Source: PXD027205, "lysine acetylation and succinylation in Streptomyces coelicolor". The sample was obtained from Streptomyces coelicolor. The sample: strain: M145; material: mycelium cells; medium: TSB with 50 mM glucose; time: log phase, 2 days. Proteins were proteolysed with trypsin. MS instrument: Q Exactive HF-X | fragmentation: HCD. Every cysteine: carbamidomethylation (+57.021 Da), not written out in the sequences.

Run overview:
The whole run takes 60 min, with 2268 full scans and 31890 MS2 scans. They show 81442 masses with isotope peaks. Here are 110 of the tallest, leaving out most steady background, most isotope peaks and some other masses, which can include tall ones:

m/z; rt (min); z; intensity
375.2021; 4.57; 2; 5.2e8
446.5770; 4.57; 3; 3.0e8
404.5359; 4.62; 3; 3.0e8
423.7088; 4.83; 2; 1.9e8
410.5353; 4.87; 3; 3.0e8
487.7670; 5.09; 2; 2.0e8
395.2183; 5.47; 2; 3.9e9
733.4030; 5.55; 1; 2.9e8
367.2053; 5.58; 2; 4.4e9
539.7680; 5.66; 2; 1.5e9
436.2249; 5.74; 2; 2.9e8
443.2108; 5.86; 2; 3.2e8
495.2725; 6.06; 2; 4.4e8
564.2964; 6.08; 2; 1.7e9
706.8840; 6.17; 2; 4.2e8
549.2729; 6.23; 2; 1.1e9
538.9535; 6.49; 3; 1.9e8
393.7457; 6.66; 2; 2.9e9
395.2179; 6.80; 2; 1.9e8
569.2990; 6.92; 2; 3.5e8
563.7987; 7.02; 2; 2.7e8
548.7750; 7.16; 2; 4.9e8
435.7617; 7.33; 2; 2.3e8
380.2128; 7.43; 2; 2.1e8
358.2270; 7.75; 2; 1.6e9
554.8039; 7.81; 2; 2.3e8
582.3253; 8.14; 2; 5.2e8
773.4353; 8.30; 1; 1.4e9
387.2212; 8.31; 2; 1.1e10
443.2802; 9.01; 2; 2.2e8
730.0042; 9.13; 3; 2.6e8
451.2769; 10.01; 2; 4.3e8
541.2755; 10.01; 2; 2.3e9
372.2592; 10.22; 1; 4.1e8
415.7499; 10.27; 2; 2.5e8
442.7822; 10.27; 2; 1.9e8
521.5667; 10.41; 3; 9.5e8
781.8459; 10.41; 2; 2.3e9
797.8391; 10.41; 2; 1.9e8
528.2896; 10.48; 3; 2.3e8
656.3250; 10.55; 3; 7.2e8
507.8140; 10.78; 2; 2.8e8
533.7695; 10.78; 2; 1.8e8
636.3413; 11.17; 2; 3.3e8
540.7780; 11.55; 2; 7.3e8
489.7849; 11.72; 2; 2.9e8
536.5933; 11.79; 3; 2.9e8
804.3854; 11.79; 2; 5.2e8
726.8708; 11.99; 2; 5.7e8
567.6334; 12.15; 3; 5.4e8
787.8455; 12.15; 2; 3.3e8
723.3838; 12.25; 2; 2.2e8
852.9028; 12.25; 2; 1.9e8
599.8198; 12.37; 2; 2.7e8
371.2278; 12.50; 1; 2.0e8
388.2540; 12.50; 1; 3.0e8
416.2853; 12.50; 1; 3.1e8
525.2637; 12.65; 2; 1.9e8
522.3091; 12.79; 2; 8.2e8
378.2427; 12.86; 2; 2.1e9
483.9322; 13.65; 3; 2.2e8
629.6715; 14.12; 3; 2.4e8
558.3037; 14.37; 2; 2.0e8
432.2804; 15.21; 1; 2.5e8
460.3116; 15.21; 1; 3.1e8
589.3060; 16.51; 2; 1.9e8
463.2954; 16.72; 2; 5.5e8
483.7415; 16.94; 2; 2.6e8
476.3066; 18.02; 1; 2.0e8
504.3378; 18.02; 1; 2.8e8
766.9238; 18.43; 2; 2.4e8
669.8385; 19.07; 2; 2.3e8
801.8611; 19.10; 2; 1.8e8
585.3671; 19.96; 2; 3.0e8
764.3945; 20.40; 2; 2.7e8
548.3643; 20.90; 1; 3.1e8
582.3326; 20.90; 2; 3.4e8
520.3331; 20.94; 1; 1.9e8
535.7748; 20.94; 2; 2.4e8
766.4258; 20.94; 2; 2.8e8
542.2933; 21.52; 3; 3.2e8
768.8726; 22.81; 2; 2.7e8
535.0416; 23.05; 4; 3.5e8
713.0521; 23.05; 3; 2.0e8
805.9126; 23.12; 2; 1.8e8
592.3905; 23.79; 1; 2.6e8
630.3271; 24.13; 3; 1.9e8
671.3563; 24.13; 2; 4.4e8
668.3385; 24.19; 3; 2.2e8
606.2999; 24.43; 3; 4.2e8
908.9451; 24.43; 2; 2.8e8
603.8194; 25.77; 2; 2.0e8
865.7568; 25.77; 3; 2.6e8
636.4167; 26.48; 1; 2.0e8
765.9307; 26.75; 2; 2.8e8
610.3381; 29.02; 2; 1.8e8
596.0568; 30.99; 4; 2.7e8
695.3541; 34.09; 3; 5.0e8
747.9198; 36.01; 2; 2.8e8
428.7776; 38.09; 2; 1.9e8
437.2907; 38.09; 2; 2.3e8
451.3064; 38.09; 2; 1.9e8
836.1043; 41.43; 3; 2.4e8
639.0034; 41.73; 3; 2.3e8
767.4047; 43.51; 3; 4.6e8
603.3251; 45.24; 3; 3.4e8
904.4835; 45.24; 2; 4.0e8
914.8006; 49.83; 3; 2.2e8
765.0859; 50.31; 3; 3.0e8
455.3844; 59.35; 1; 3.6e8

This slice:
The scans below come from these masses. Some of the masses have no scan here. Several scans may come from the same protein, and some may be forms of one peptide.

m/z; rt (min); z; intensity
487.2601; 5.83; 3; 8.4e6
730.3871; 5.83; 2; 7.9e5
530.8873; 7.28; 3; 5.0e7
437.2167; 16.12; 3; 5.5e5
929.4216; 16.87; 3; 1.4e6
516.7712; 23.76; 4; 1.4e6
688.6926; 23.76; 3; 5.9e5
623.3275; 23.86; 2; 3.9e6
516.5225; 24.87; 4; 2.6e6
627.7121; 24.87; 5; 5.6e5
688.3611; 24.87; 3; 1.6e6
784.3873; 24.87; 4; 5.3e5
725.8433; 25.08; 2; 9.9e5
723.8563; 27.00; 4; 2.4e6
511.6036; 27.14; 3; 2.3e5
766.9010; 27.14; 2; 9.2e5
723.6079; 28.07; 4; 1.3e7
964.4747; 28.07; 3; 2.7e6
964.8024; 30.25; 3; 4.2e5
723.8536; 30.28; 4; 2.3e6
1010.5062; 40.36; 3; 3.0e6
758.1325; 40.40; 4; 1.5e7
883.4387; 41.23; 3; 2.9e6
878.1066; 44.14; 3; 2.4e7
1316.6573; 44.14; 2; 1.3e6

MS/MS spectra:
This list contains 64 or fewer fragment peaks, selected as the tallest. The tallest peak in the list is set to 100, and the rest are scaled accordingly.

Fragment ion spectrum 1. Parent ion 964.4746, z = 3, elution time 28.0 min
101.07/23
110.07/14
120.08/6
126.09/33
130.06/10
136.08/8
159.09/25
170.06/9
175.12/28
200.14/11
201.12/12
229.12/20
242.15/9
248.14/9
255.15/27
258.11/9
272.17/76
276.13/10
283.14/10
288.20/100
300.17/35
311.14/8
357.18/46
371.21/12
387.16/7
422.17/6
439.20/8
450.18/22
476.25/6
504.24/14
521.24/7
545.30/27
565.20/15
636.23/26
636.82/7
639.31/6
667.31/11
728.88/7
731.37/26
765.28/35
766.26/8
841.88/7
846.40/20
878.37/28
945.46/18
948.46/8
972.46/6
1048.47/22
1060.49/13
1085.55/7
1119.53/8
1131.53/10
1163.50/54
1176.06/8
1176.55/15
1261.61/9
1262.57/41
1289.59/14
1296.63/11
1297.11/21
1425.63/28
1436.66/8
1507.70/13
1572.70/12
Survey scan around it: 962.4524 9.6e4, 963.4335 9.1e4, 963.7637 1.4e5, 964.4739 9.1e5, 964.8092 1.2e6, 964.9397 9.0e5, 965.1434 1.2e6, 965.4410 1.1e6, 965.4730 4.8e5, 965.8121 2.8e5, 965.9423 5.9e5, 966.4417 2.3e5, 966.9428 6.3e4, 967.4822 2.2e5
Putative peptide: WLAK[Acetyl]NGEGVHHIAFGTADVDADAADIR
P(correct): 99%
From: VOC domain-containing protein (SCO5398, Q9L2C2)
Identified fragments: imm. H at 110.07; imm. F at 120.08; imm. K(ac)-NH3 at 126.09; imm. W at 159.09; y(1) at 175.12; internal DI-CO at 201.12; internal DI at 229.12; internal AK[Acetyl] at 242.15; internal ADA at 258.11; a(2) at 272.17; internal AFG at 276.13; y(2) at 288.20; b(2) at 300.17; b(3) at 371.21; y(5) at 545.30; y(7) at 731.37; y(8) at 846.40; y(9) at 945.46; y(10) at 1060.49; y(11) at 1131.53; y(23)(2+) at 1176.06; y(13) at 1289.59; y(25)(2+) at 1296.63; y(14) at 1436.66; y(15) at 1507.70

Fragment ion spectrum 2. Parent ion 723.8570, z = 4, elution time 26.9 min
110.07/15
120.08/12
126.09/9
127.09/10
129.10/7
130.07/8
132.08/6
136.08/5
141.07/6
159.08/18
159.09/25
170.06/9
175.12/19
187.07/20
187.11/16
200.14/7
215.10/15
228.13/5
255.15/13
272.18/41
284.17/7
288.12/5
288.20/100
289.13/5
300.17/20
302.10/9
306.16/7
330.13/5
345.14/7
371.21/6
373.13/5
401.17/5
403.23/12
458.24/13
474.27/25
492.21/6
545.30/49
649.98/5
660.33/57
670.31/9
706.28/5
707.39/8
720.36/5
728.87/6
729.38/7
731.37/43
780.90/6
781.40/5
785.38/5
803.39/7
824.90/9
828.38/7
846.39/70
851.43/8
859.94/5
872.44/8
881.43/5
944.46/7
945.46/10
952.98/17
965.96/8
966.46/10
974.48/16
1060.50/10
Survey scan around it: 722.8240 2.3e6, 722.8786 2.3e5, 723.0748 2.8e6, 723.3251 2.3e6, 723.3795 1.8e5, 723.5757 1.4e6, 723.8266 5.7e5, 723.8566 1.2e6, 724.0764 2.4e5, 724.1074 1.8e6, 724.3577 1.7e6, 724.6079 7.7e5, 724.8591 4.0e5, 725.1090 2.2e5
Compared with scan 1, this peptide measures about 1.00 Da heavier. The peaks in common include scan 1's b(2), b(3), y(1), y(2), y(5), y(7), y(8) and y(9).
Putative peptide: WLAK[Carbamyl]NGEGVHHIAFGTADVDADAADIR
P(correct): 75%
From: VOC domain-containing protein (SCO5398, Q9L2C2), if the peptide is right
Identified fragments: imm. H at 110.07; imm. F at 120.08; internal GT-H2O at 141.07; internal GT at 159.08; imm. W at 159.09; y(1) at 175.12; internal GE at 187.07; internal DV-CO at 187.11; internal DV at 215.10; a(2) at 272.18; y(2) at 288.20; b(2) at 300.17; internal DAD at 302.10; internal DVD at 330.13; internal GTAD at 345.14; b(3) at 371.21; internal DADA at 373.13; internal ADVD at 401.17; y(3) at 403.23; y(4) at 474.27; y(5) at 545.30; b(18)(3+) at 649.98; y(6) at 660.33; b(13)-NH3(2+) at 720.36; b(13)(2+) at 728.87; b(13)(2+) M+1 at 729.38; y(7) at 731.37; y(8)-H2O at 828.38; y(8) at 846.39; b(16)-H2O(2+) at 872.44; b(16)(2+) at 881.43; y(9) at 945.46; b(18)-NH3(2+) at 965.96; b(18)-NH3(2+) M+1 at 966.46; b(18)(2+) at 974.48

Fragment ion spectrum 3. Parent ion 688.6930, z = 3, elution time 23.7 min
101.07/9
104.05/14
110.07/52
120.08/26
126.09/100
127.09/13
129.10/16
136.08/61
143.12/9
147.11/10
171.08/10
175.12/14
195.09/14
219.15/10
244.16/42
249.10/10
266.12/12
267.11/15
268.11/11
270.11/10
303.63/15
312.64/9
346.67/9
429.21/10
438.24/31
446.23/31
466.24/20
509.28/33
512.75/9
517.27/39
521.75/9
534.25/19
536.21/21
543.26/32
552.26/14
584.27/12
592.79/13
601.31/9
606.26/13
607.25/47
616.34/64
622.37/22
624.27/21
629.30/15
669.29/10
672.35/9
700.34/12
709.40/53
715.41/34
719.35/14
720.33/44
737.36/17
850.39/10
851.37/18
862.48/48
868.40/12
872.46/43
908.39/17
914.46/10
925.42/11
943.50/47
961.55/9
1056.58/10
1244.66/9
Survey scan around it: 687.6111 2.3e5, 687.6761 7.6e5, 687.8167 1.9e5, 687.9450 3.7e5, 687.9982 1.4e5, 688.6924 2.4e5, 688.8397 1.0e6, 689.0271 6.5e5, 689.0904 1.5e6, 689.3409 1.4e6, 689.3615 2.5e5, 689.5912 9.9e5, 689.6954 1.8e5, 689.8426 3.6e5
Putative peptide: EHADK[Carbamyl]HGLATVFVVAPSSR
P(correct): 85%
From: Tryptophan synthase alpha chain (trpA, O68816)
Identified fragments: imm. H at 110.07; imm. F at 120.08; y(1) at 175.12; b(2)-H2O at 249.10; b(2) at 267.11; b(5)-H2O(2+) at 303.63; b(5)(2+) at 312.64; y(4)-NH3 at 429.21; y(4) at 446.23; y(5) at 517.27; b(10)-H2O(2+) at 543.26; b(10)(2+) at 552.26; b(11)-H2O(2+) at 592.79; b(5)-H2O at 606.26; b(5)-NH3 at 607.25; y(6) at 616.34; b(5) at 624.27; y(7) at 715.41; y(8) at 862.48; y(9) at 961.55

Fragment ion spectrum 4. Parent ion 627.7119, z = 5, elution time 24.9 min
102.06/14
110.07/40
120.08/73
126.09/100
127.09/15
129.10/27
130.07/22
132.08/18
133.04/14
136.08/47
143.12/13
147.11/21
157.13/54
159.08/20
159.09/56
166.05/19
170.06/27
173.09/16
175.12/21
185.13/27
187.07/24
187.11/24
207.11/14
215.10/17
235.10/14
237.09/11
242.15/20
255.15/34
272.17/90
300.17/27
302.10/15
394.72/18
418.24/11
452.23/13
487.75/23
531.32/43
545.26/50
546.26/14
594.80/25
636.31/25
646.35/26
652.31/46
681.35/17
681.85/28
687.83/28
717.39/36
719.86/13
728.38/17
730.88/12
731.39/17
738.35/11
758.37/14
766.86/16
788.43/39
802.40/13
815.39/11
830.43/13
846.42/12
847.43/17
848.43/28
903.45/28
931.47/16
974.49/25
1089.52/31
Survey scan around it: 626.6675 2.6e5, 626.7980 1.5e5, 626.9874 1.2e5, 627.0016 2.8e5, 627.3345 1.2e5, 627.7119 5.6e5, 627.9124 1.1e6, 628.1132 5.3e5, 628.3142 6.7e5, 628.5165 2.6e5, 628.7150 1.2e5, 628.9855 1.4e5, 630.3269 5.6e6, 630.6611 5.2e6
Against scan 1, this peptide measures about 243.12 Da heavier. The peaks in common include scan 1's b(2). Shifted by that mass: scan 1's y(1) to 418.24 (y(3) here), y(2) to 531.32 (y(4) here), y(5) to 788.43 (y(7) here), y(7) to 974.49 (y(9) here), y(8) to 1089.52 (y(10) here).
Putative peptide: WLAK[Acetyl]NGEGVHHIAFGTADVDADAADIRDK
P(correct): 99%
From: VOC domain-containing protein (SCO5398, Q9L2C2)
Identified fragments: imm. E at 102.06; imm. H at 110.07; imm. F at 120.08; imm. K(ac)-NH3 at 126.09; y(1)-H2O at 129.10; imm. K(ac) at 143.12; y(1) at 147.11; internal LA-CO at 157.13; internal GT at 159.08; imm. W at 159.09; internal TA at 173.09; internal LA at 185.13; internal GE at 187.07; internal DV-CO at 187.11; internal DV at 215.10; internal AK[Acetyl] at 242.15; a(2) at 272.17; b(2) at 300.17; internal DAD at 302.10; y(7)(2+) at 394.72; y(3) at 418.24; y(8)(2+) at 452.23; y(9)(2+) at 487.75; y(4) at 531.32; y(10)(2+) at 545.26; y(11)(2+) at 594.80; b(11)(2+) at 636.31; y(5) at 646.35; y(12)(2+) at 652.31; y(13)(2+) at 687.83; y(6) at 717.39; b(13)-NH3(2+) at 719.86; b(13)(2+) at 728.38; y(14)(2+) at 738.35; y(15)(2+) at 766.86; y(7) at 788.43; b(15)(2+) at 830.43; y(8) at 903.45; y(9) at 974.49; y(10) at 1089.52

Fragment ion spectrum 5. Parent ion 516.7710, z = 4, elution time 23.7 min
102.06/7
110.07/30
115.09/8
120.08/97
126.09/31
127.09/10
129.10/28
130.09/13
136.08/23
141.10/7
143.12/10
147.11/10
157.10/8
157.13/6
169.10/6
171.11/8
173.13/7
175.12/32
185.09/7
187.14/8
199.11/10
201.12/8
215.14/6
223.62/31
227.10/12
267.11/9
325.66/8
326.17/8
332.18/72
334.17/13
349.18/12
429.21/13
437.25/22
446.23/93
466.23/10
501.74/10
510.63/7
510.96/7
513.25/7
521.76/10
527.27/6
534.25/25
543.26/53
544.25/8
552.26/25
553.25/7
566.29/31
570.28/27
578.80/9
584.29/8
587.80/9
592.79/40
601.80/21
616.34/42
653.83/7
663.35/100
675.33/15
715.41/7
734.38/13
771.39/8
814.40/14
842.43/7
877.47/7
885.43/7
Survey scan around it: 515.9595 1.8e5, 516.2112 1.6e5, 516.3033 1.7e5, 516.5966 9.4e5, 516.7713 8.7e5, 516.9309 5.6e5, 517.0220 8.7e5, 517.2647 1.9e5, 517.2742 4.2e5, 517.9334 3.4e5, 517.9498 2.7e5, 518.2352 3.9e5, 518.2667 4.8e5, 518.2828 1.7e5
Same neutral mass as scan 3, in a different charge state and at about the same time. Recurring here: scan 3's b(2), b(10)(2+), y(1), y(4), y(6) and y(7).
Putative peptide: EHADK[Carbamyl]HGLATVFVVAPSSR
P(correct): 75%
From: Tryptophan synthase alpha chain (trpA, O68816), if the peptide is right
Identified fragments: a(1) at 102.06; imm. H at 110.07; imm. F at 120.08; internal AP-CO at 141.10; internal GL-CO at 143.12; internal PS-CO at 157.10; internal AP at 169.10; internal GL at 171.11; internal TV-CO at 173.13; y(1) at 175.12; internal PS at 185.09; internal TV at 201.12; y(4)(2+) at 223.62; b(2) at 267.11; y(3) at 349.18; y(4)-NH3 at 429.21; y(4) at 446.23; b(8)(2+) at 466.23; b(9)(2+) at 501.74; b(10)-H2O(2+) at 543.26; b(10)(2+) at 552.26; b(11)-H2O(2+) at 592.79; b(11)(2+) at 601.80; y(6) at 616.34; b(12)(2+) at 675.33; y(7) at 715.41

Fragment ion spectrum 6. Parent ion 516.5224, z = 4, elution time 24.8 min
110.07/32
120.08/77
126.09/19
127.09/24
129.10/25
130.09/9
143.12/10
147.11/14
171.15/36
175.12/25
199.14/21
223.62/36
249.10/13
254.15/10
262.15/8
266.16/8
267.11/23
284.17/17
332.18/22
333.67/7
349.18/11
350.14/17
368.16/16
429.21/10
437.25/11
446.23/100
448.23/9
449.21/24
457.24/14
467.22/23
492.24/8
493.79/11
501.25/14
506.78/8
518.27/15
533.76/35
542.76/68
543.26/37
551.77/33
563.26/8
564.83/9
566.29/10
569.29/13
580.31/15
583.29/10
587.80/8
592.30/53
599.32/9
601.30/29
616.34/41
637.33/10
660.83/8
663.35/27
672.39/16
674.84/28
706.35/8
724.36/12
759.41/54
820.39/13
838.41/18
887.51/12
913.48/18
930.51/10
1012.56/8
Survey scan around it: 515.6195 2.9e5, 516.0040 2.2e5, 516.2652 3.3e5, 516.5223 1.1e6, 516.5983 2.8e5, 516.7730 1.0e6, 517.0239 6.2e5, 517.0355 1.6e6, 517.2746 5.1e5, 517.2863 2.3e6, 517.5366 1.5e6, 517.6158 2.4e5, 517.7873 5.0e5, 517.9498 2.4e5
Relative to scan 3, the neutral mass is about 1.00 Da lighter. Recurring here: scan 3's b(2), y(1), y(4) and y(6). Moved by the same mass, divided by the ion's charge: scan 3's b(10)(2+) to 551.77.
Putative peptide: EHADK[Acetyl]HGLATVFVVAPSSR
P(correct): 99%
From: Tryptophan synthase alpha chain (trpA, O68816)
Identified fragments: imm. H at 110.07; imm. F at 120.08; imm. K(ac)-NH3 at 126.09; imm. K(ac) at 143.12; internal VV-CO at 171.15; y(1) at 175.12; internal VV at 199.14; y(4)(2+) at 223.62; b(2)-H2O at 249.10; y(2) at 262.15; b(2) at 267.11; y(3) at 349.18; y(4)-NH3 at 429.21; y(4) at 446.23; b(9)-H2O(2+) at 492.24; b(9)(2+) at 501.25; b(10)-H2O(2+) at 542.76; b(10)-NH3(2+) at 543.26; b(10)(2+) at 551.77; b(11)-H2O(2+) at 592.30; b(11)(2+) at 601.30; y(6) at 616.34; b(12)(2+) at 674.84; b(13)(2+) at 724.36

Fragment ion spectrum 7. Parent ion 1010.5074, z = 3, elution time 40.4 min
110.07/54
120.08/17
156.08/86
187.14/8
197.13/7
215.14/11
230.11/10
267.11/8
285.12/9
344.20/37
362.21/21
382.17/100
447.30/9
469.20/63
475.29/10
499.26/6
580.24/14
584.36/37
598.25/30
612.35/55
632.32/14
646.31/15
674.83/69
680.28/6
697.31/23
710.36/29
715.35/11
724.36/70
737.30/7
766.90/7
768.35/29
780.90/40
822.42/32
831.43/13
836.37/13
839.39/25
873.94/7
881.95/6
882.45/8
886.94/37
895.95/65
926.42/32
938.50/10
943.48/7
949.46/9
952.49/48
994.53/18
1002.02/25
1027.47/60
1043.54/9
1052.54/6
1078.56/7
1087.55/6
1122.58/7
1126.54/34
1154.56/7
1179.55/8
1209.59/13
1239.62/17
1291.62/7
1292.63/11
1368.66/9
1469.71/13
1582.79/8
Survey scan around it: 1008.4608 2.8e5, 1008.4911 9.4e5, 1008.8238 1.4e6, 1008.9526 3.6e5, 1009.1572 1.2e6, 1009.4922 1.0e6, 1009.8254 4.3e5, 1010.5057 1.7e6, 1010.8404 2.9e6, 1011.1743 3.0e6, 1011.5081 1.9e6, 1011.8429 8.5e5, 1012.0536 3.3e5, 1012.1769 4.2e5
Putative peptide: ITFLHPK[Acetyl]DCHGVLTELVTSAAVESPEH
P(correct): 99%
From: VOC domain-containing protein (SCO5398, Q9L2C2)
Identified fragments: imm. H at 110.07; imm. F at 120.08; y(1) at 156.08; a(2) at 187.14; b(2)-H2O at 197.13; b(2) at 215.14; internal SAA at 230.11; y(2)-H2O at 267.11; y(2) at 285.12; b(3)-H2O at 344.20; b(3) at 362.21; y(3) at 382.17; a(4) at 447.30; y(4) at 469.20; b(4) at 475.29; internal TFLH at 499.26; y(5)-H2O at 580.24; a(5) at 584.36; y(5) at 598.25; b(5) at 612.35; b(10)(2+) at 646.31; b(11)(2+) at 674.83; internal PK[Acetyl]DCH at 680.28; y(6) at 697.31; b(12)-H2O(2+) at 715.35; b(12)(2+) at 724.36; internal PK[Acetyl]DCHG at 737.30; y(7) at 768.35; b(13)(2+) at 780.90; b(14)-H2O(2+) at 822.42; b(14)(2+) at 831.43; y(8) at 839.39; b(15)-H2O(2+) at 886.94; b(15)(2+) at 895.95; y(9) at 926.42; b(16)-H2O(2+) at 943.48; b(16)(2+) at 952.49; b(8) at 994.53; b(17)(2+) at 1002.02; y(10) at 1027.47; b(18)-H2O(2+) at 1043.54; b(18)(2+) at 1052.54; b(19)-NH3(2+) at 1087.55; b(20)-H2O(2+) at 1122.58; y(11) at 1126.54; b(9) at 1154.56; y(22)(2+) at 1209.59; y(12) at 1239.62; b(10) at 1291.62; b(10) M+1 at 1292.63; y(13) at 1368.66; y(14) at 1469.71; y(15) at 1582.79

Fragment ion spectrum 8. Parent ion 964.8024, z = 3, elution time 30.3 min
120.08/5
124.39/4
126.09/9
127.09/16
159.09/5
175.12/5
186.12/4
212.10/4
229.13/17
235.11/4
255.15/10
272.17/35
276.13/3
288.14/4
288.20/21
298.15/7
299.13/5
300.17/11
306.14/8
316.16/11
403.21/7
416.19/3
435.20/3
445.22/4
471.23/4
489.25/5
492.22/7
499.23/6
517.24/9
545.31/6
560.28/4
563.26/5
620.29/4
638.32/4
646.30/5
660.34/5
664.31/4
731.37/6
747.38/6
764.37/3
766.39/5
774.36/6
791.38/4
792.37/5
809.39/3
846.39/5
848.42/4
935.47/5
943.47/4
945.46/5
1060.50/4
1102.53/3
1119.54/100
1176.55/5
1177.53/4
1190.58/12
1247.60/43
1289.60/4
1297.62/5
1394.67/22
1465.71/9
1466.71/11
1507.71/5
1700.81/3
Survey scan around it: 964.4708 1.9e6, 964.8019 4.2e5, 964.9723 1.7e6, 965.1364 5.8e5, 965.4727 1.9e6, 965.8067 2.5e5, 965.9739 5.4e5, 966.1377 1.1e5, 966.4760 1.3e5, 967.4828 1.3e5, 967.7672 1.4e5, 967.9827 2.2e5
Relative to scan 1, the neutral mass is about 0.98 Da heavier. Shared peaks include that scan's y(2), y(5), y(7), y(8), y(9), y(10), y(13) and y(15). Shifted by that mass, divided by the ion's charge: that scan's y(23)(2+) to 1176.55.
Putative peptide: WLAK[Acetyl]N[Deamidated]GEGVHHIAFGTADVDADAADIR
P(correct): 90%
From: VOC domain-containing protein (SCO5398, Q9L2C2)
Identified fragments: imm. F at 120.08; imm. K(ac)-NH3 at 126.09; imm. W at 159.09; y(1) at 175.12; a(2) at 272.17; internal AFG at 276.13; internal FGT-H2O at 288.14; y(2) at 288.20; b(2) at 300.17; internal FGT at 306.14; y(5) at 545.31; b(5)-H2O at 638.32; y(6) at 660.34; y(7) at 731.37; y(8) at 846.39; y(9) at 945.46; y(10) at 1060.50; y(23)(2+) at 1176.55; y(13) at 1289.60; y(15) at 1507.71

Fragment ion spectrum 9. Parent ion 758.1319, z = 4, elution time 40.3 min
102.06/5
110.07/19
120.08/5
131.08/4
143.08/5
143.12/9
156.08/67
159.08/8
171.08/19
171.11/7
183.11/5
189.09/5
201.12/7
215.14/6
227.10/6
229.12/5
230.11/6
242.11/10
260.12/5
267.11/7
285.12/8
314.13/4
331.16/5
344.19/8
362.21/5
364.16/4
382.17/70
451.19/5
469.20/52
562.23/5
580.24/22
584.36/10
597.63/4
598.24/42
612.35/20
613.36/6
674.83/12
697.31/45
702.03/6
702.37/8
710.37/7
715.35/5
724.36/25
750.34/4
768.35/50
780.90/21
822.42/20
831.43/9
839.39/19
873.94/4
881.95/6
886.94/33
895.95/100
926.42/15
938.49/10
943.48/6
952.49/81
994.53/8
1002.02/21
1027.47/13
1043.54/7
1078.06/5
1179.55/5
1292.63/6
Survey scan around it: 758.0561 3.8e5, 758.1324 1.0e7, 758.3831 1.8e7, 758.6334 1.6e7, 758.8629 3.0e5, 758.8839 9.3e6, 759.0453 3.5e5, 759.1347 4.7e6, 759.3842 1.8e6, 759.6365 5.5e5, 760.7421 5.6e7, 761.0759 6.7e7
The same neutral mass as scan 7, at another charge and at about the same time. Recurring here: that scan's y(3), y(4), y(5), y(6), y(7), y(8), y(9) and y(10).
Putative peptide: ITFLHPK[Acetyl]DCHGVLTELVTSAAVESPEH
P(correct): 99%
From: VOC domain-containing protein (SCO5398, Q9L2C2)
Identified fragments: imm. E at 102.06; imm. H at 110.07; imm. F at 120.08; internal SA-CO at 131.08; internal AA at 143.08; imm. K(ac) at 143.12; y(1) at 156.08; internal SA at 159.08; internal TS-H2O at 171.08; internal AV at 171.11; internal VT-H2O at 183.11; internal TS at 189.09; internal VT at 201.12; b(2) at 215.14; internal PE at 227.10; internal VE at 229.12; internal SAA at 230.11; internal TSA-H2O at 242.11; internal TSA at 260.12; y(2)-H2O at 267.11; y(2) at 285.12; internal ESP at 314.13; internal TSAA at 331.16; b(3)-H2O at 344.19; b(3) at 362.21; y(3)-H2O at 364.16; y(3) at 382.17; y(4)-H2O at 451.19; y(4) at 469.20; y(5)-H2O at 580.24; a(5) at 584.36; b(15)(3+) at 597.63; y(5) at 598.24; b(5) at 612.35; b(11)(2+) at 674.83; y(6) at 697.31; b(18)(3+) at 702.03; b(18)(3+) M+1 at 702.37; b(12)-H2O(2+) at 715.35; b(12)(2+) at 724.36; y(7)-H2O at 750.34; y(7) at 768.35; b(13)(2+) at 780.90; b(14)-H2O(2+) at 822.42; b(14)(2+) at 831.43; y(8) at 839.39; b(15)-H2O(2+) at 886.94; b(15)(2+) at 895.95; y(9) at 926.42; b(16)-H2O(2+) at 943.48; b(16)(2+) at 952.49; b(8) at 994.53; b(17)(2+) at 1002.02; y(10) at 1027.47; b(18)-H2O(2+) at 1043.54

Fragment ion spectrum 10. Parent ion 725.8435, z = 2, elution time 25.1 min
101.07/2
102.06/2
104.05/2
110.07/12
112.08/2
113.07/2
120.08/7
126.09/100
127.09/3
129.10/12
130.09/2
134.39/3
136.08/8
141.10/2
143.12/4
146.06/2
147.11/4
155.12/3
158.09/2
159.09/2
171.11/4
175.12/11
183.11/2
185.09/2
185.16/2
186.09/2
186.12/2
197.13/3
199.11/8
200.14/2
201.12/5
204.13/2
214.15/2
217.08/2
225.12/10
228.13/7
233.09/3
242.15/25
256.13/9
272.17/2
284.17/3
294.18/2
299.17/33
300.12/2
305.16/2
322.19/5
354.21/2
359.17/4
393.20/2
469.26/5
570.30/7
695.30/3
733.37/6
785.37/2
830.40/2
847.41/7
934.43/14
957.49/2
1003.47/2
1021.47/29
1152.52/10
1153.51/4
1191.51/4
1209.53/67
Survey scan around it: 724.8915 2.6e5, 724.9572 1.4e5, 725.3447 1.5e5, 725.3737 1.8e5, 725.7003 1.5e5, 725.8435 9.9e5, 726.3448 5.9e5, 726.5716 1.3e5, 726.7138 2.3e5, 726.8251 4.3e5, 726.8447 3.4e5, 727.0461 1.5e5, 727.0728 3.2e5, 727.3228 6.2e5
Putative peptide: AK[Acetyl]GMSSNYTFFR
P(correct): 99%
From: BldKC, putative ABC transport system integral membrane protein (bldKC, Q93IU1)
Identified fragments: imm. M at 104.05; imm. F at 120.08; imm. K(ac)-NH3 at 126.09; imm. Y at 136.08; imm. K(ac) at 143.12; y(1)-NH3 at 158.09; y(1) at 175.12; internal K[Acetyl]G-CO at 200.14; a(2) at 214.15; b(2)-NH3 at 225.12; internal K[Acetyl]G at 228.13; b(2) at 242.15; b(3) at 299.17; y(2)-NH3 at 305.16; y(2) at 322.19; internal K[Acetyl]GM at 359.17; y(3) at 469.26; y(4) at 570.30; y(5) at 733.37; y(6) at 847.41; y(7) at 934.43; y(8)-H2O at 1003.47; y(8) at 1021.47; y(9) at 1152.52; y(10)-H2O at 1191.51; y(10) at 1209.53

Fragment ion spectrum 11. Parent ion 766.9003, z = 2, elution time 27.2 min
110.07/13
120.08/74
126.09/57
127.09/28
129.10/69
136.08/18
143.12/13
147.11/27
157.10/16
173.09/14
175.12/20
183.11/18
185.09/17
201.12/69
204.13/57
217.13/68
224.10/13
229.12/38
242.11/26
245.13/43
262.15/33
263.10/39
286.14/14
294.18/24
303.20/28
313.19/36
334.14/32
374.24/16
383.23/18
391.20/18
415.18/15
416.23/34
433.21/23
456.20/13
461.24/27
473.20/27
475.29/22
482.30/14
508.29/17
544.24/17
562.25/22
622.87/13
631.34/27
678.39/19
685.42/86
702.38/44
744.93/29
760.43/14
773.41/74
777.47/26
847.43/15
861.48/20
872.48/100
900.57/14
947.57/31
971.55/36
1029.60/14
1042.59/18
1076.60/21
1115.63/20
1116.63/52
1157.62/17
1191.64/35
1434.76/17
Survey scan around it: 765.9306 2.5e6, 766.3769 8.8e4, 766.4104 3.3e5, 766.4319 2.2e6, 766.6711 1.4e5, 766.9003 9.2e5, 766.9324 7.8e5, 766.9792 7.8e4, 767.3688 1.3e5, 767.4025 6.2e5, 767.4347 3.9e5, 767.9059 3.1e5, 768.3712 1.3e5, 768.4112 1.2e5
Putative peptide: EVFDAVVAAK[Acetyl]NAEK
P(correct): 99%
From: Ribosomal RNA small subunit methyltransferase I (rsmI, Q9RKD4)
Identified fragments: imm. F at 120.08; imm. K(ac)-NH3 at 126.09; y(1)-H2O at 129.10; imm. K(ac) at 143.12; y(1) at 147.11; a(2) at 201.12; b(2) at 229.12; internal DAV at 286.14; internal AAK[Acetyl] at 313.19; internal FDA at 334.14; internal VFDA at 433.21; y(4) at 461.24; b(4)-H2O at 473.20; b(5)-H2O at 544.24; b(5) at 562.25; y(5) at 631.34; y(6) at 702.38; y(7) at 773.41; y(8) at 872.48; y(9) at 971.55; y(10) at 1042.59; y(11) at 1157.62

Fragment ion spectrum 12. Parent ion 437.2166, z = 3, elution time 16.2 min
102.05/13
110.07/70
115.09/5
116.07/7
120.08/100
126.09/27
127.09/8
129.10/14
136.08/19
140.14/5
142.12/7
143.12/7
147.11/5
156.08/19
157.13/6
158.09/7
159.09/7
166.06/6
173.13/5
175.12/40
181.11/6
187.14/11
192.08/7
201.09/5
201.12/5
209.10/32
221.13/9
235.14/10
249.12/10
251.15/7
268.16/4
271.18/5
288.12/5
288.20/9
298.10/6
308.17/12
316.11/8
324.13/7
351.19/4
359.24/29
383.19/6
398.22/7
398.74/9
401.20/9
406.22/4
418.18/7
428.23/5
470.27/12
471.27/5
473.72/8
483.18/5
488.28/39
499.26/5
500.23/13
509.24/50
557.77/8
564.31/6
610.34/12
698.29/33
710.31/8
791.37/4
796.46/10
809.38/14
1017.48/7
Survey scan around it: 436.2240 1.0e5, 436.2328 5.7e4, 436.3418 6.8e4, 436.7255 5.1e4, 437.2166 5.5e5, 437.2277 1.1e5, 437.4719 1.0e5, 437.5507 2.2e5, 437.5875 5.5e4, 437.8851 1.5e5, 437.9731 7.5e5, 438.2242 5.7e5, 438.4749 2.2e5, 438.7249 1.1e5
Putative peptide: ITFLHPK[Acetyl]DCH
P(correct): 35%
From: VOC domain-containing protein (SCO5398, Q9L2C2), if the peptide is right
Identified fragments: imm. H at 110.07; imm. F at 120.08; imm. K(ac)-NH3 at 126.09; imm. K(ac) at 143.12; y(1) at 156.08; a(2) at 187.14; y(2)-H2O at 298.10; y(2) at 316.11; internal PK[Acetyl]D at 383.19; internal FLH at 398.22; y(6)(2+) at 418.18; internal TFLH at 499.26; y(5) at 698.29

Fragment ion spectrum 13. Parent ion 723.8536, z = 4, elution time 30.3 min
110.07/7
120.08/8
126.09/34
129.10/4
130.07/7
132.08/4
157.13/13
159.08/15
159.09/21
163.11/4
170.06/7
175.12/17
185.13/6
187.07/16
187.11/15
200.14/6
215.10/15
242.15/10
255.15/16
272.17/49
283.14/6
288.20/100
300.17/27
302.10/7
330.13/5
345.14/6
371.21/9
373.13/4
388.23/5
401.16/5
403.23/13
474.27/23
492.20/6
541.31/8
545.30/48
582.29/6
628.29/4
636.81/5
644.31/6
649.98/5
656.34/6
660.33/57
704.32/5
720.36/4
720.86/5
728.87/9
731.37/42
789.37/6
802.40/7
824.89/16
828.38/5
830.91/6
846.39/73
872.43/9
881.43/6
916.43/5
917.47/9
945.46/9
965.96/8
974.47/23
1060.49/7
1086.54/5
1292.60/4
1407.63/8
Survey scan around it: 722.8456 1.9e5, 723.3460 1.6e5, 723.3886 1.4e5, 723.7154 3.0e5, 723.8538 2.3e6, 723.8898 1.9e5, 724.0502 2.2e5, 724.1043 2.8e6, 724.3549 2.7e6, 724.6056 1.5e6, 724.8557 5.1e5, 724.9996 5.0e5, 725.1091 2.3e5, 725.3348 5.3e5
Relative to scan 1, the neutral mass is about 0.98 Da heavier. Shared peaks include that scan's b(3), y(1), y(2), y(5), y(7), y(8), y(9) and y(10).
Putative peptide: WLAK[Carbamyl]NGEGVHHIAFGTADVDADAADIR
P(correct): 85%
From: VOC domain-containing protein (SCO5398, Q9L2C2)
Identified fragments: imm. H at 110.07; imm. F at 120.08; internal LA-CO at 157.13; internal GT at 159.08; imm. W at 159.09; y(1) at 175.12; internal LA at 185.13; internal GE at 187.07; internal DV-CO at 187.11; internal DV at 215.10; a(2) at 272.17; y(2) at 288.20; b(2) at 300.17; internal DAD at 302.10; internal DVD at 330.13; internal GTAD at 345.14; b(3) at 371.21; internal ADVD at 401.16; y(3) at 403.23; y(4) at 474.27; y(5) at 545.30; b(11)(2+) at 636.81; y(6) at 660.33; b(13)-NH3(2+) at 720.36; b(13)-NH3(2+) M+1 at 720.86; b(13)(2+) at 728.87; y(7) at 731.37; y(8)-H2O at 828.38; b(15)(2+) at 830.91; y(8) at 846.39; b(16)-H2O(2+) at 872.43; y(9) at 945.46; b(18)-NH3(2+) at 965.96; b(18)(2+) at 974.47; y(10) at 1060.49

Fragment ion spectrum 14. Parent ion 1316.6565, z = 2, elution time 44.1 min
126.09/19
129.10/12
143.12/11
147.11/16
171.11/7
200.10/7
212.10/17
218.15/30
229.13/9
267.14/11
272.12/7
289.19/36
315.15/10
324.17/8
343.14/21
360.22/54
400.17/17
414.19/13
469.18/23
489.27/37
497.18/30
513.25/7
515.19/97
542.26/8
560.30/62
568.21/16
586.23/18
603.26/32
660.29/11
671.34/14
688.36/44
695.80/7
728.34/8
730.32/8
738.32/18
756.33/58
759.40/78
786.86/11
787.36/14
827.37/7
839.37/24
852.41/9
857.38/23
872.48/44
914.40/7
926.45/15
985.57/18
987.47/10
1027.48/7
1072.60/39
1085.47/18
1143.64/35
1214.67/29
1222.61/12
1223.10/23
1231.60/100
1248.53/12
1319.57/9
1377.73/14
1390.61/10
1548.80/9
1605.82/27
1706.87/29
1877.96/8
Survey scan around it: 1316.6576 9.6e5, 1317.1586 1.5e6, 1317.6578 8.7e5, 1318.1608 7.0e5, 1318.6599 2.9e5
Putative peptide: AVPGGMGDAK[Acetyl]TGGNYAASLLAQAEAAAK
P(correct): 99%
From: Probable branched-chain-amino-acid aminotransferase (ilvE, O86505)
Identified fragments: imm. K(ac)-NH3 at 126.09; y(1)-H2O at 129.10; a(2) at 143.12; y(1) at 147.11; b(2) at 171.11; internal AQ at 200.10; internal PGG at 212.10; y(2) at 218.15; internal AEA at 272.12; y(3) at 289.19; internal PGGM at 343.14; y(4) at 360.22; y(5) at 489.27; b(6) at 513.25; internal PGGMGD at 515.19; y(6) at 560.30; y(7)-NH3 at 671.34; y(7) at 688.36; a(9) at 728.34; b(9)-H2O at 738.32; b(9) at 756.33; y(8) at 759.40; y(9) at 872.48; b(10) at 926.45; y(10) at 985.57; b(11) at 1027.48; y(11) at 1072.60; y(12) at 1143.64; y(13) at 1214.67; y(26)-H2O(2+) at 1222.61; y(26)-NH3(2+) at 1223.10; y(26)(2+) at 1231.60; y(14) at 1377.73; y(16) at 1548.80; y(17) at 1605.82; y(18) at 1706.87

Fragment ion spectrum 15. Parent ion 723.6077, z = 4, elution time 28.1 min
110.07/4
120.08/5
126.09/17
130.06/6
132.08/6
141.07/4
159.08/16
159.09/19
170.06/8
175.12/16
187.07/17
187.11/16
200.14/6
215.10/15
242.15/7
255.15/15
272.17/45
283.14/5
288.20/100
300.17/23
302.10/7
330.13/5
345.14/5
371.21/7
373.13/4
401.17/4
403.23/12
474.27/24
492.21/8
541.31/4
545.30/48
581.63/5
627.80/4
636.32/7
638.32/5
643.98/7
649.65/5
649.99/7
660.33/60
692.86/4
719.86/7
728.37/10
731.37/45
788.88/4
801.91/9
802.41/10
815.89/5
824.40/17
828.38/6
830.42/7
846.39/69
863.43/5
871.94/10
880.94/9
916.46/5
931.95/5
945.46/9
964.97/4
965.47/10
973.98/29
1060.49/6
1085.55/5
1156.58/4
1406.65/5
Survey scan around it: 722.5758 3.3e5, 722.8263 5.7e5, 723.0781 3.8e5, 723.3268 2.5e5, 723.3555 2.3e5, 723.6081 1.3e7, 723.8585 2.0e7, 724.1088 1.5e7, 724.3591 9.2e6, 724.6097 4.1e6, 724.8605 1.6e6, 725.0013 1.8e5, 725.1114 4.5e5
The same neutral mass as scan 1, at another charge and at about the same time. The peaks in common include scan 1's b(3), y(1), y(2), y(5), y(7), y(8), y(9) and y(10).
Putative peptide: WLAK[Acetyl]NGEGVHHIAFGTADVDADAADIR
P(correct): 99%
From: VOC domain-containing protein (SCO5398, Q9L2C2)
Identified fragments: imm. H at 110.07; imm. F at 120.08; imm. K(ac)-NH3 at 126.09; internal GT-H2O at 141.07; internal GT at 159.08; imm. W at 159.09; y(1) at 175.12; internal GE at 187.07; internal DV-CO at 187.11; internal DV at 215.10; internal AK[Acetyl] at 242.15; a(2) at 272.17; y(2) at 288.20; b(2) at 300.17; internal DAD at 302.10; internal DVD at 330.13; internal GTAD at 345.14; b(3) at 371.21; internal DADA at 373.13; internal ADVD at 401.17; y(3) at 403.23; y(4) at 474.27; b(4) at 541.31; y(5) at 545.30; b(11)-NH3(2+) at 627.80; b(11)(2+) at 636.32; b(18)(3+) at 649.65; b(18)(3+) M+1 at 649.99; y(6) at 660.33; b(12)(2+) at 692.86; b(13)-NH3(2+) at 719.86; b(13)(2+) at 728.37; y(7) at 731.37; b(14)(2+) at 801.91; b(14)(2+) M+1 at 802.41; b(7)-NH3 at 824.40; y(8)-H2O at 828.38; b(15)(2+) at 830.42; y(8) at 846.39; b(16)-H2O(2+) at 871.94; b(16)(2+) at 880.94; b(17)(2+) at 916.46; y(9) at 945.46; b(18)-H2O(2+) at 964.97; b(18)-NH3(2+) at 965.47; b(18)(2+) at 973.98; y(10) at 1060.49

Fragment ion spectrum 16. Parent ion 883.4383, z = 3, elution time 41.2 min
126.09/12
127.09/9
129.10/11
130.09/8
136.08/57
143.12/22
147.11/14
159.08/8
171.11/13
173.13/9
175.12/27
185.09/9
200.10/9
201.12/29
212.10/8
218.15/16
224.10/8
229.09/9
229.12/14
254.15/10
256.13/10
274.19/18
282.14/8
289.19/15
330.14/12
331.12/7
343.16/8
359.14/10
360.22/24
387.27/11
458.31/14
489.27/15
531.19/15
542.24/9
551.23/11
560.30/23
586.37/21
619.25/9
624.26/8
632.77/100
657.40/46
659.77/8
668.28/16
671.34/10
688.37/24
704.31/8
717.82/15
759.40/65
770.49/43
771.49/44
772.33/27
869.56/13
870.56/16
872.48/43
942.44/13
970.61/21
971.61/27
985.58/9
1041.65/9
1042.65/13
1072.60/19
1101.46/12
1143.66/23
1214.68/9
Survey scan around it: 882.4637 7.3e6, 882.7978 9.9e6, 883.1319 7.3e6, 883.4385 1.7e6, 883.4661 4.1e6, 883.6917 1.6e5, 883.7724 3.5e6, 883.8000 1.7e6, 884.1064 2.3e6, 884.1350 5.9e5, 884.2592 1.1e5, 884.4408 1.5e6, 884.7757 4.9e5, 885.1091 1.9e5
Against scan 14, this peptide measures about 15.99 Da heavier. The peaks in common include that scan's y(4), y(5), y(6), y(7), y(8), y(9), y(11) and y(13). Shifted by that mass: that scan's b(9) to 772.33, b(10) to 942.44.
Putative peptide: AVPGGM[Oxidation]GDAK[Acetyl]TGGNYAASLLAQAEAAAK
P(correct): 95%
From: Probable branched-chain-amino-acid aminotransferase (ilvE, O86505)
Identified fragments: imm. K(ac)-NH3 at 126.09; y(1)-H2O at 129.10; y(1)-NH3 at 130.09; imm. Y at 136.08; a(2) at 143.12; y(1) at 147.11; internal TG at 159.08; b(2) at 171.11; internal AQ at 200.10; y(2)-NH3 at 201.12; internal PGG at 212.10; y(2) at 218.15; internal GGN at 229.09; internal VPG at 254.15; y(3) at 289.19; internal TGGN at 330.14; internal PGGM[Oxidation] at 359.14; y(4) at 360.22; y(5) at 489.27; internal PGGM[Oxidation]GD at 531.19; b(12)-NH3(2+) at 542.24; y(6) at 560.30; y(7)-NH3 at 671.34; y(7) at 688.37; b(15)(2+) at 717.82; y(8) at 759.40; b(9) at 772.33; y(9) at 872.48; b(10) at 942.44; y(11) at 1072.60; y(13) at 1214.68

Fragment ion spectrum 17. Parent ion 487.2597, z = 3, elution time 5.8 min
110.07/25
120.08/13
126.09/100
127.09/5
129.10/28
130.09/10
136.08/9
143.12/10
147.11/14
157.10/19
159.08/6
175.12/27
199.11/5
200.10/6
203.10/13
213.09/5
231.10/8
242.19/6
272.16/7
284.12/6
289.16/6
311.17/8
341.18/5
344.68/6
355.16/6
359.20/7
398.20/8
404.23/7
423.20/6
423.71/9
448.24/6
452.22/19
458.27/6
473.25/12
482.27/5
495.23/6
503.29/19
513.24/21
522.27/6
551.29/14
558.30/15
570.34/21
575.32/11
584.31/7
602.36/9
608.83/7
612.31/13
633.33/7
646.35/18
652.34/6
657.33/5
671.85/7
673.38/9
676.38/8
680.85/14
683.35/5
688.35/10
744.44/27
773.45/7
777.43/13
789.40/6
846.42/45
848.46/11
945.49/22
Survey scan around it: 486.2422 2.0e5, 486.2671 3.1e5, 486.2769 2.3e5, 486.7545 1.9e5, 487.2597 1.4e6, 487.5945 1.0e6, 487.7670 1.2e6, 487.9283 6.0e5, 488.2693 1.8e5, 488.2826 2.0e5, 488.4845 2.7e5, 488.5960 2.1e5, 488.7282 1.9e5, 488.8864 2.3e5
Putative peptide: RPDGSVATFRPEK
P(correct): 95%
From: Probable branched-chain-amino-acid aminotransferase (ilvE, O86505)
Identified fragments: imm. F at 120.08; y(1)-H2O at 129.10; y(1)-NH3 at 130.09; y(1) at 147.11; b(5)-H2O at 495.23; b(5) at 513.24; a(6) at 584.31; b(6) at 612.31; y(12)(2+) at 652.34; b(12)(2+) at 657.33; y(5) at 676.38; b(7) at 683.35; y(6) at 777.43; y(7) at 848.46

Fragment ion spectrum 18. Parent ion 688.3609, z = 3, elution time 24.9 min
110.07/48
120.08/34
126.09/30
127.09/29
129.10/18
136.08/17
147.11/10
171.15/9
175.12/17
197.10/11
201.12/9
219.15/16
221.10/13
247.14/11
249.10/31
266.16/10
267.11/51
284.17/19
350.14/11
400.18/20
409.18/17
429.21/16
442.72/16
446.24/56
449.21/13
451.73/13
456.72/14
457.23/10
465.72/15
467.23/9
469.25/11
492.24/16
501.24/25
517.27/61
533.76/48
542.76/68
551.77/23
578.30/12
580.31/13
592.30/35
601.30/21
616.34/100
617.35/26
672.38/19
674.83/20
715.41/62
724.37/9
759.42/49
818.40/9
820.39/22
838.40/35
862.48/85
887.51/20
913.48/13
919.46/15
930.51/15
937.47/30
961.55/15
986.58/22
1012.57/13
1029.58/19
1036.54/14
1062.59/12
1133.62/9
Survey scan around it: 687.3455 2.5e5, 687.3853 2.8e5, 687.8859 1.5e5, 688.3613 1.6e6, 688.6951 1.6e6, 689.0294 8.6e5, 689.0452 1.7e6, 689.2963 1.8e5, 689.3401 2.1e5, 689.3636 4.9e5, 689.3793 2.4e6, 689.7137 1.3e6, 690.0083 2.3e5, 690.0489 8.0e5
Same neutral mass as scan 6, at another charge and at about the same time. The peaks in common include scan 6's b(9)(2+), b(10)(2+), b(11)(2+), b(12)(2+), b(13)(2+), y(1), y(4) and y(6).
Putative peptide: EHADK[Acetyl]HGLATVFVVAPSSR
P(correct): 99%
From: Tryptophan synthase alpha chain (trpA, O68816)
Identified fragments: imm. H at 110.07; imm. F at 120.08; imm. K(ac)-NH3 at 126.09; y(1) at 175.12; internal TV at 201.12; internal VF-CO at 219.15; internal VF at 247.14; b(2)-H2O at 249.10; b(2) at 267.11; b(7)-H2O(2+) at 400.18; b(7)(2+) at 409.18; y(4)-NH3 at 429.21; y(4) at 446.24; b(8)-H2O(2+) at 456.72; b(9)-H2O(2+) at 492.24; b(9)(2+) at 501.24; y(5) at 517.27; b(10)-H2O(2+) at 542.76; b(10)(2+) at 551.77; b(11)-H2O(2+) at 592.30; b(11)(2+) at 601.30; y(6) at 616.34; b(12)(2+) at 674.83; y(7) at 715.41; b(13)(2+) at 724.37; y(8) at 862.48; y(9) at 961.55; y(10) at 1062.59; y(11) at 1133.62

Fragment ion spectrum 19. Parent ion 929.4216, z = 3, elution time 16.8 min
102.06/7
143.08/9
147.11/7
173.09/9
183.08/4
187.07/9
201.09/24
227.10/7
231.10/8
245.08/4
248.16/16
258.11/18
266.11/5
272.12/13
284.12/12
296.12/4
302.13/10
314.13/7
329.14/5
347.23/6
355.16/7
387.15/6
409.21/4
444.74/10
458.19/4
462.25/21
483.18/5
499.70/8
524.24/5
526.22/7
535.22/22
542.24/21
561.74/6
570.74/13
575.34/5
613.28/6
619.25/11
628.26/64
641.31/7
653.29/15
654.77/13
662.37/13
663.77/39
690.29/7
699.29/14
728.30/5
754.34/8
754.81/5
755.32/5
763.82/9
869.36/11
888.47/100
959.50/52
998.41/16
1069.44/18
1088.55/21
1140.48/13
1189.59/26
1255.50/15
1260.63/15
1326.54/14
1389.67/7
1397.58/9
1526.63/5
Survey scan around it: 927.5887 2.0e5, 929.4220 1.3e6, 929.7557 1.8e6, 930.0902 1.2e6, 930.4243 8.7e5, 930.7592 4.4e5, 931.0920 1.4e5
Putative peptide: TDEHK[Acetyl]TDEAADAAEATEAPESIDVTK
P(correct): 99%
From: Integral membrane protein (SCO5504, Q9Z575)
Identified fragments: imm. E at 102.06; internal AA at 143.08; y(1) at 147.11; internal AT at 173.09; internal EA-H2O at 183.08; internal AD at 187.07; internal EA at 201.09; internal PE at 227.10; internal TE at 231.10; internal DE at 245.08; y(2) at 248.16; internal AAD at 258.11; internal EAA at 272.12; internal EAT-H2O at 284.12; internal PES-H2O at 296.12; internal EAT at 302.13; internal PES at 314.13; internal AADA at 329.14; y(3) at 347.23; internal DEAA at 387.15; y(8)(2+) at 444.74; y(4) at 462.25; b(4) at 483.18; b(8)(2+) at 499.70; b(9)-H2O(2+) at 526.22; b(9)(2+) at 535.22; internal PESID at 542.24; b(10)-H2O(2+) at 561.74; b(10)(2+) at 570.74; y(5) at 575.34; b(11)-H2O(2+) at 619.25; b(11)(2+) at 628.26; internal PESIDV at 641.31; b(5) at 653.29; b(12)-H2O(2+) at 654.77; y(6) at 662.37; b(12)(2+) at 663.77; b(13)-H2O(2+) at 690.29; b(13)(2+) at 699.29; b(6) at 754.34; b(14)-H2O(2+) at 754.81; b(14)(2+) at 763.82; b(7) at 869.36; y(8) at 888.47; y(9) at 959.50; b(8) at 998.41; b(9) at 1069.44; y(10) at 1088.55; b(10) at 1140.48; y(11) at 1189.59; b(11) at 1255.50; y(12) at 1260.63; b(12) at 1326.54; y(13) at 1389.67; b(13) at 1397.58; b(14) at 1526.63

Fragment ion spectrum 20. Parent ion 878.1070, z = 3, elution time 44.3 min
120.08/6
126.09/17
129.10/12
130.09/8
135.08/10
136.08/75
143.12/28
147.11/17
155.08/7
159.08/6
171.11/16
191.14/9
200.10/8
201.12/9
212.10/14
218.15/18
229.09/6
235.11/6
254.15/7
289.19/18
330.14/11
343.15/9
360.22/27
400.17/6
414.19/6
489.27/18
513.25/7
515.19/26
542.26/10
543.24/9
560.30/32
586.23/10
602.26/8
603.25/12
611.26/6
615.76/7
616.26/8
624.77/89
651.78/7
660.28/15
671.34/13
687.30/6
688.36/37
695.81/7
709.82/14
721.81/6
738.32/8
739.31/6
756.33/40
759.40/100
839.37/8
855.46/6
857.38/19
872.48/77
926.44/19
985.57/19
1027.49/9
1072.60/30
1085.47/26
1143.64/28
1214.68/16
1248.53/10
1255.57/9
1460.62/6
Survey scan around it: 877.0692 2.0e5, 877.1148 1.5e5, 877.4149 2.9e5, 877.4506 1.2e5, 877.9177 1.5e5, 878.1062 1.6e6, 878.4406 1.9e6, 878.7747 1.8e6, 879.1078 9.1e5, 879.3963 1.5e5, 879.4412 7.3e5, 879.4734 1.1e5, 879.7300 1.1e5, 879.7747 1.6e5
Same neutral mass as scan 14, at another charge and at about the same time. Shared peaks include scan 14's y(6), y(7), y(8), y(9), y(10), y(11), y(12) and y(13).
Putative peptide: AVPGGMGDAK[Acetyl]TGGNYAASLLAQAEAAAK
P(correct): 99%
From: Probable branched-chain-amino-acid aminotransferase (ilvE, O86505)
Identified fragments: imm. K(ac)-NH3 at 126.09; y(1)-H2O at 129.10; y(1)-NH3 at 130.09; imm. Y at 136.08; a(2) at 143.12; y(1) at 147.11; internal PG at 155.08; internal TG at 159.08; b(2) at 171.11; internal AQ at 200.10; y(2)-NH3 at 201.12; internal PGG at 212.10; y(2) at 218.15; internal GGN at 229.09; internal YA at 235.11; internal VPG at 254.15; y(3) at 289.19; internal TGGN at 330.14; y(4) at 360.22; y(5) at 489.27; b(6) at 513.25; internal PGGMGD at 515.19; y(6) at 560.30; y(7)-NH3 at 671.34; y(7) at 688.36; b(15)(2+) at 709.82; b(9)-H2O at 738.32; b(9) at 756.33; y(8) at 759.40; y(9)-NH3 at 855.46; y(9) at 872.48; b(10) at 926.44; y(10) at 985.57; b(11) at 1027.49; y(11) at 1072.60; y(12) at 1143.64; y(13) at 1214.68; b(14) at 1255.57

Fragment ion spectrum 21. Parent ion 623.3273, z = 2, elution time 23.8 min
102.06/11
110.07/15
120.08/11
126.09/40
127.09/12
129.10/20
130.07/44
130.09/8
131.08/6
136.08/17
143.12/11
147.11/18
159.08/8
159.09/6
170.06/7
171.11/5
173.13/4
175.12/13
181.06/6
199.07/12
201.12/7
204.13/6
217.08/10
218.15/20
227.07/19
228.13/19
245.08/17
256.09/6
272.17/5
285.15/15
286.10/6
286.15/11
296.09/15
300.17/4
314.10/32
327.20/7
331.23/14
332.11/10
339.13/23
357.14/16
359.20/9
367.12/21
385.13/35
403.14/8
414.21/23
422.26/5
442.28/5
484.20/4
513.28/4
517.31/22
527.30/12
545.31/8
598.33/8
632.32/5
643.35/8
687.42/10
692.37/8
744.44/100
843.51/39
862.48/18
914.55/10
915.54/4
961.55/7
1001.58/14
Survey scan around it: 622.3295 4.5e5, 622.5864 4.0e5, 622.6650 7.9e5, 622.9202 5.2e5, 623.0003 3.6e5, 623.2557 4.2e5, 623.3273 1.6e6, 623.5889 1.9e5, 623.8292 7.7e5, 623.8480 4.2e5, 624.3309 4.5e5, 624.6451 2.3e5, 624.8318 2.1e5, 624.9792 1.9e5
Putative peptide: EDSAVGK[Acetyl]WLAK
P(correct): 99%
From: VOC domain-containing protein (SCO5398, Q9L2C2)
Identified fragments: a(1) at 102.06; imm. K(ac)-NH3 at 126.09; y(1)-H2O at 129.10; y(1)-NH3 at 130.09; internal SA-CO at 131.08; imm. K(ac) at 143.12; y(1) at 147.11; internal SA at 159.08; imm. W at 159.09; internal AV at 171.11; y(2)-NH3 at 201.12; a(2) at 217.08; y(2) at 218.15; b(2)-H2O at 227.07; internal GK[Acetyl] at 228.13; b(2) at 245.08; internal WL-CO at 272.17; internal WL at 300.17; b(3)-H2O at 314.10; internal VGK[Acetyl] at 327.20; y(3) at 331.23; b(3) at 332.11; b(4)-H2O at 385.13; b(4) at 403.14; internal GK[Acetyl]W at 414.21; y(7)(2+) at 422.26; b(5)-H2O at 484.20; internal VGK[Acetyl]W at 513.28; y(4) at 517.31; internal GK[Acetyl]WL at 527.30; y(5) at 687.42; y(6) at 744.44; y(7) at 843.51; y(8) at 914.55; y(9) at 1001.58

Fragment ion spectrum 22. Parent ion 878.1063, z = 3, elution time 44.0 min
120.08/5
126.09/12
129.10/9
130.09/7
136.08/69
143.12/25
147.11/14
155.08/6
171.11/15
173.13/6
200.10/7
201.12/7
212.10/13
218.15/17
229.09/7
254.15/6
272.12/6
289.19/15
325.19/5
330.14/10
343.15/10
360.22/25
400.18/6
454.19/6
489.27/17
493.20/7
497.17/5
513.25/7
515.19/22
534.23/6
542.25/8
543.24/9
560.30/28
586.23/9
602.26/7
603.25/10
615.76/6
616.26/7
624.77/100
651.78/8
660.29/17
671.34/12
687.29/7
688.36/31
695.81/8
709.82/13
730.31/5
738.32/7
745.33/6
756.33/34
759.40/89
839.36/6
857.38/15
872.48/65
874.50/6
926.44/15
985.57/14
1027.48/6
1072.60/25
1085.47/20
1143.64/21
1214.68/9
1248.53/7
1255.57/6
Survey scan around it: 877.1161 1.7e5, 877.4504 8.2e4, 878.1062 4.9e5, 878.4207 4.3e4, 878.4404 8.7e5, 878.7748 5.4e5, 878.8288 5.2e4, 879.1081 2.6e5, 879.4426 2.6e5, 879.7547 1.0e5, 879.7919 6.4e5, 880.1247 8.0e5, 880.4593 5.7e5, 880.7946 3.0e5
The same neutral mass as scan 14, at another charge and at about the same time. Recurring here: scan 14's y(6), y(7), y(8), y(9), y(10), y(11), y(12) and y(13).
Putative peptide: AVPGGMGDAK[Acetyl]TGGNYAASLLAQAEAAAK
P(correct): 99%
From: Probable branched-chain-amino-acid aminotransferase (ilvE, O86505)
Identified fragments: imm. K(ac)-NH3 at 126.09; y(1)-H2O at 129.10; y(1)-NH3 at 130.09; imm. Y at 136.08; a(2) at 143.12; y(1) at 147.11; internal PG at 155.08; b(2) at 171.11; internal AQ at 200.10; y(2)-NH3 at 201.12; internal PGG at 212.10; y(2) at 218.15; internal GGN at 229.09; internal VPG at 254.15; internal AEA at 272.12; y(3) at 289.19; b(4) at 325.19; internal TGGN at 330.14; y(4) at 360.22; y(5) at 489.27; b(6) at 513.25; internal PGGMGD at 515.19; y(6) at 560.30; y(7)-NH3 at 671.34; y(7) at 688.36; b(15)(2+) at 709.82; b(9)-H2O at 738.32; b(16)(2+) at 745.33; b(9) at 756.33; y(8) at 759.40; y(9) at 872.48; b(10) at 926.44; y(10) at 985.57; b(11) at 1027.48; y(11) at 1072.60; y(12) at 1143.64; y(13) at 1214.68; b(14) at 1255.57

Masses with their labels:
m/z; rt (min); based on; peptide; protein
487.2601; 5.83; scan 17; RPDGSVATFRPEK; ilvE
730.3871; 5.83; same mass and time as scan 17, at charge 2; RPDGSVATFRPEK; ilvE
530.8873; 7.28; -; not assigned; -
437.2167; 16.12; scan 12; ITFLHPK[Acetyl]DCH (only a guess); VOC domain-containing protein (Q9L2C2), if the peptide is right
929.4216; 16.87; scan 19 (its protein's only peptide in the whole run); TDEHK[Acetyl]TDEAADAAEATEAPESIDVTK; Integral membrane protein (Q9Z575) (rests on one peptide)
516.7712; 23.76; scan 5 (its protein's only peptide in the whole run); EHADK[Carbamyl]HGLATVFVVAPSSR (uncertain); trpA, if the peptide is right (rests on one peptide)
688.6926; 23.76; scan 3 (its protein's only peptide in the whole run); EHADK[Carbamyl]HGLATVFVVAPSSR; trpA (rests on one peptide)
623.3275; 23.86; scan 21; EDSAVGK[Acetyl]WLAK; VOC domain-containing protein (Q9L2C2)
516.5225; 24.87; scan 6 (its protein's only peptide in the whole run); EHADK[Acetyl]HGLATVFVVAPSSR; trpA (rests on one peptide)
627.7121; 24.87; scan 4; WLAK[Acetyl]NGEGVHHIAFGTADVDADAADIRDK; VOC domain-containing protein (Q9L2C2)
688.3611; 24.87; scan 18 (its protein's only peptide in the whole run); EHADK[Acetyl]HGLATVFVVAPSSR; trpA (rests on one peptide)
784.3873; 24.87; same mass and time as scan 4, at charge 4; WLAK[Acetyl]NGEGVHHIAFGTADVDADAADIRDK; VOC domain-containing protein (Q9L2C2)
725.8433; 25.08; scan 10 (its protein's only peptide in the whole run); AK[Acetyl]GMSSNYTFFR; bldKC (rests on one peptide)
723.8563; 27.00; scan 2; WLAK[Carbamyl]NGEGVHHIAFGTADVDADAADIR (uncertain); VOC domain-containing protein (Q9L2C2), if the peptide is right
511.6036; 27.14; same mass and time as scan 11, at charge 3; EVFDAVVAAK[Acetyl]NAEK; rsmI
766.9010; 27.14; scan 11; EVFDAVVAAK[Acetyl]NAEK; rsmI
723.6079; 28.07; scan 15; WLAK[Acetyl]NGEGVHHIAFGTADVDADAADIR; VOC domain-containing protein (Q9L2C2)
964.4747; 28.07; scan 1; WLAK[Acetyl]NGEGVHHIAFGTADVDADAADIR; VOC domain-containing protein (Q9L2C2)
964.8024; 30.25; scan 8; WLAK[Acetyl]N[Deamidated]GEGVHHIAFGTADVDADAADIR; VOC domain-containing protein (Q9L2C2)
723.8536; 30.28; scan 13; WLAK[Carbamyl]NGEGVHHIAFGTADVDADAADIR; VOC domain-containing protein (Q9L2C2)
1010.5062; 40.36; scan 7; ITFLHPK[Acetyl]DCHGVLTELVTSAAVESPEH; VOC domain-containing protein (Q9L2C2)
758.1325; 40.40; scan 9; ITFLHPK[Acetyl]DCHGVLTELVTSAAVESPEH; VOC domain-containing protein (Q9L2C2)
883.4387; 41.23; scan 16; AVPGGM[Oxidation]GDAK[Acetyl]TGGNYAASLLAQAEAAAK; ilvE
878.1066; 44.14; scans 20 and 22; AVPGGMGDAK[Acetyl]TGGNYAASLLAQAEAAAK; ilvE
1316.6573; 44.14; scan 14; AVPGGMGDAK[Acetyl]TGGNYAASLLAQAEAAAK; ilvE

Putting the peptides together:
- Scans 1, 4, 7, 8, 9, 13, 15 and 21: 4 peptides of VOC domain-containing protein (SCO5398, Q9L2C2). These scans cover residues 67-102 and 120-146 of its 146 residues. Scans 2 and 12 may belong here too.
- Scans 14, 16, 17, 20 and 22: 2 peptides of Probable branched-chain-amino-acid aminotransferase (ilvE, O86505). These scans cover residues 83-95 and 193-220 of its 362 residues.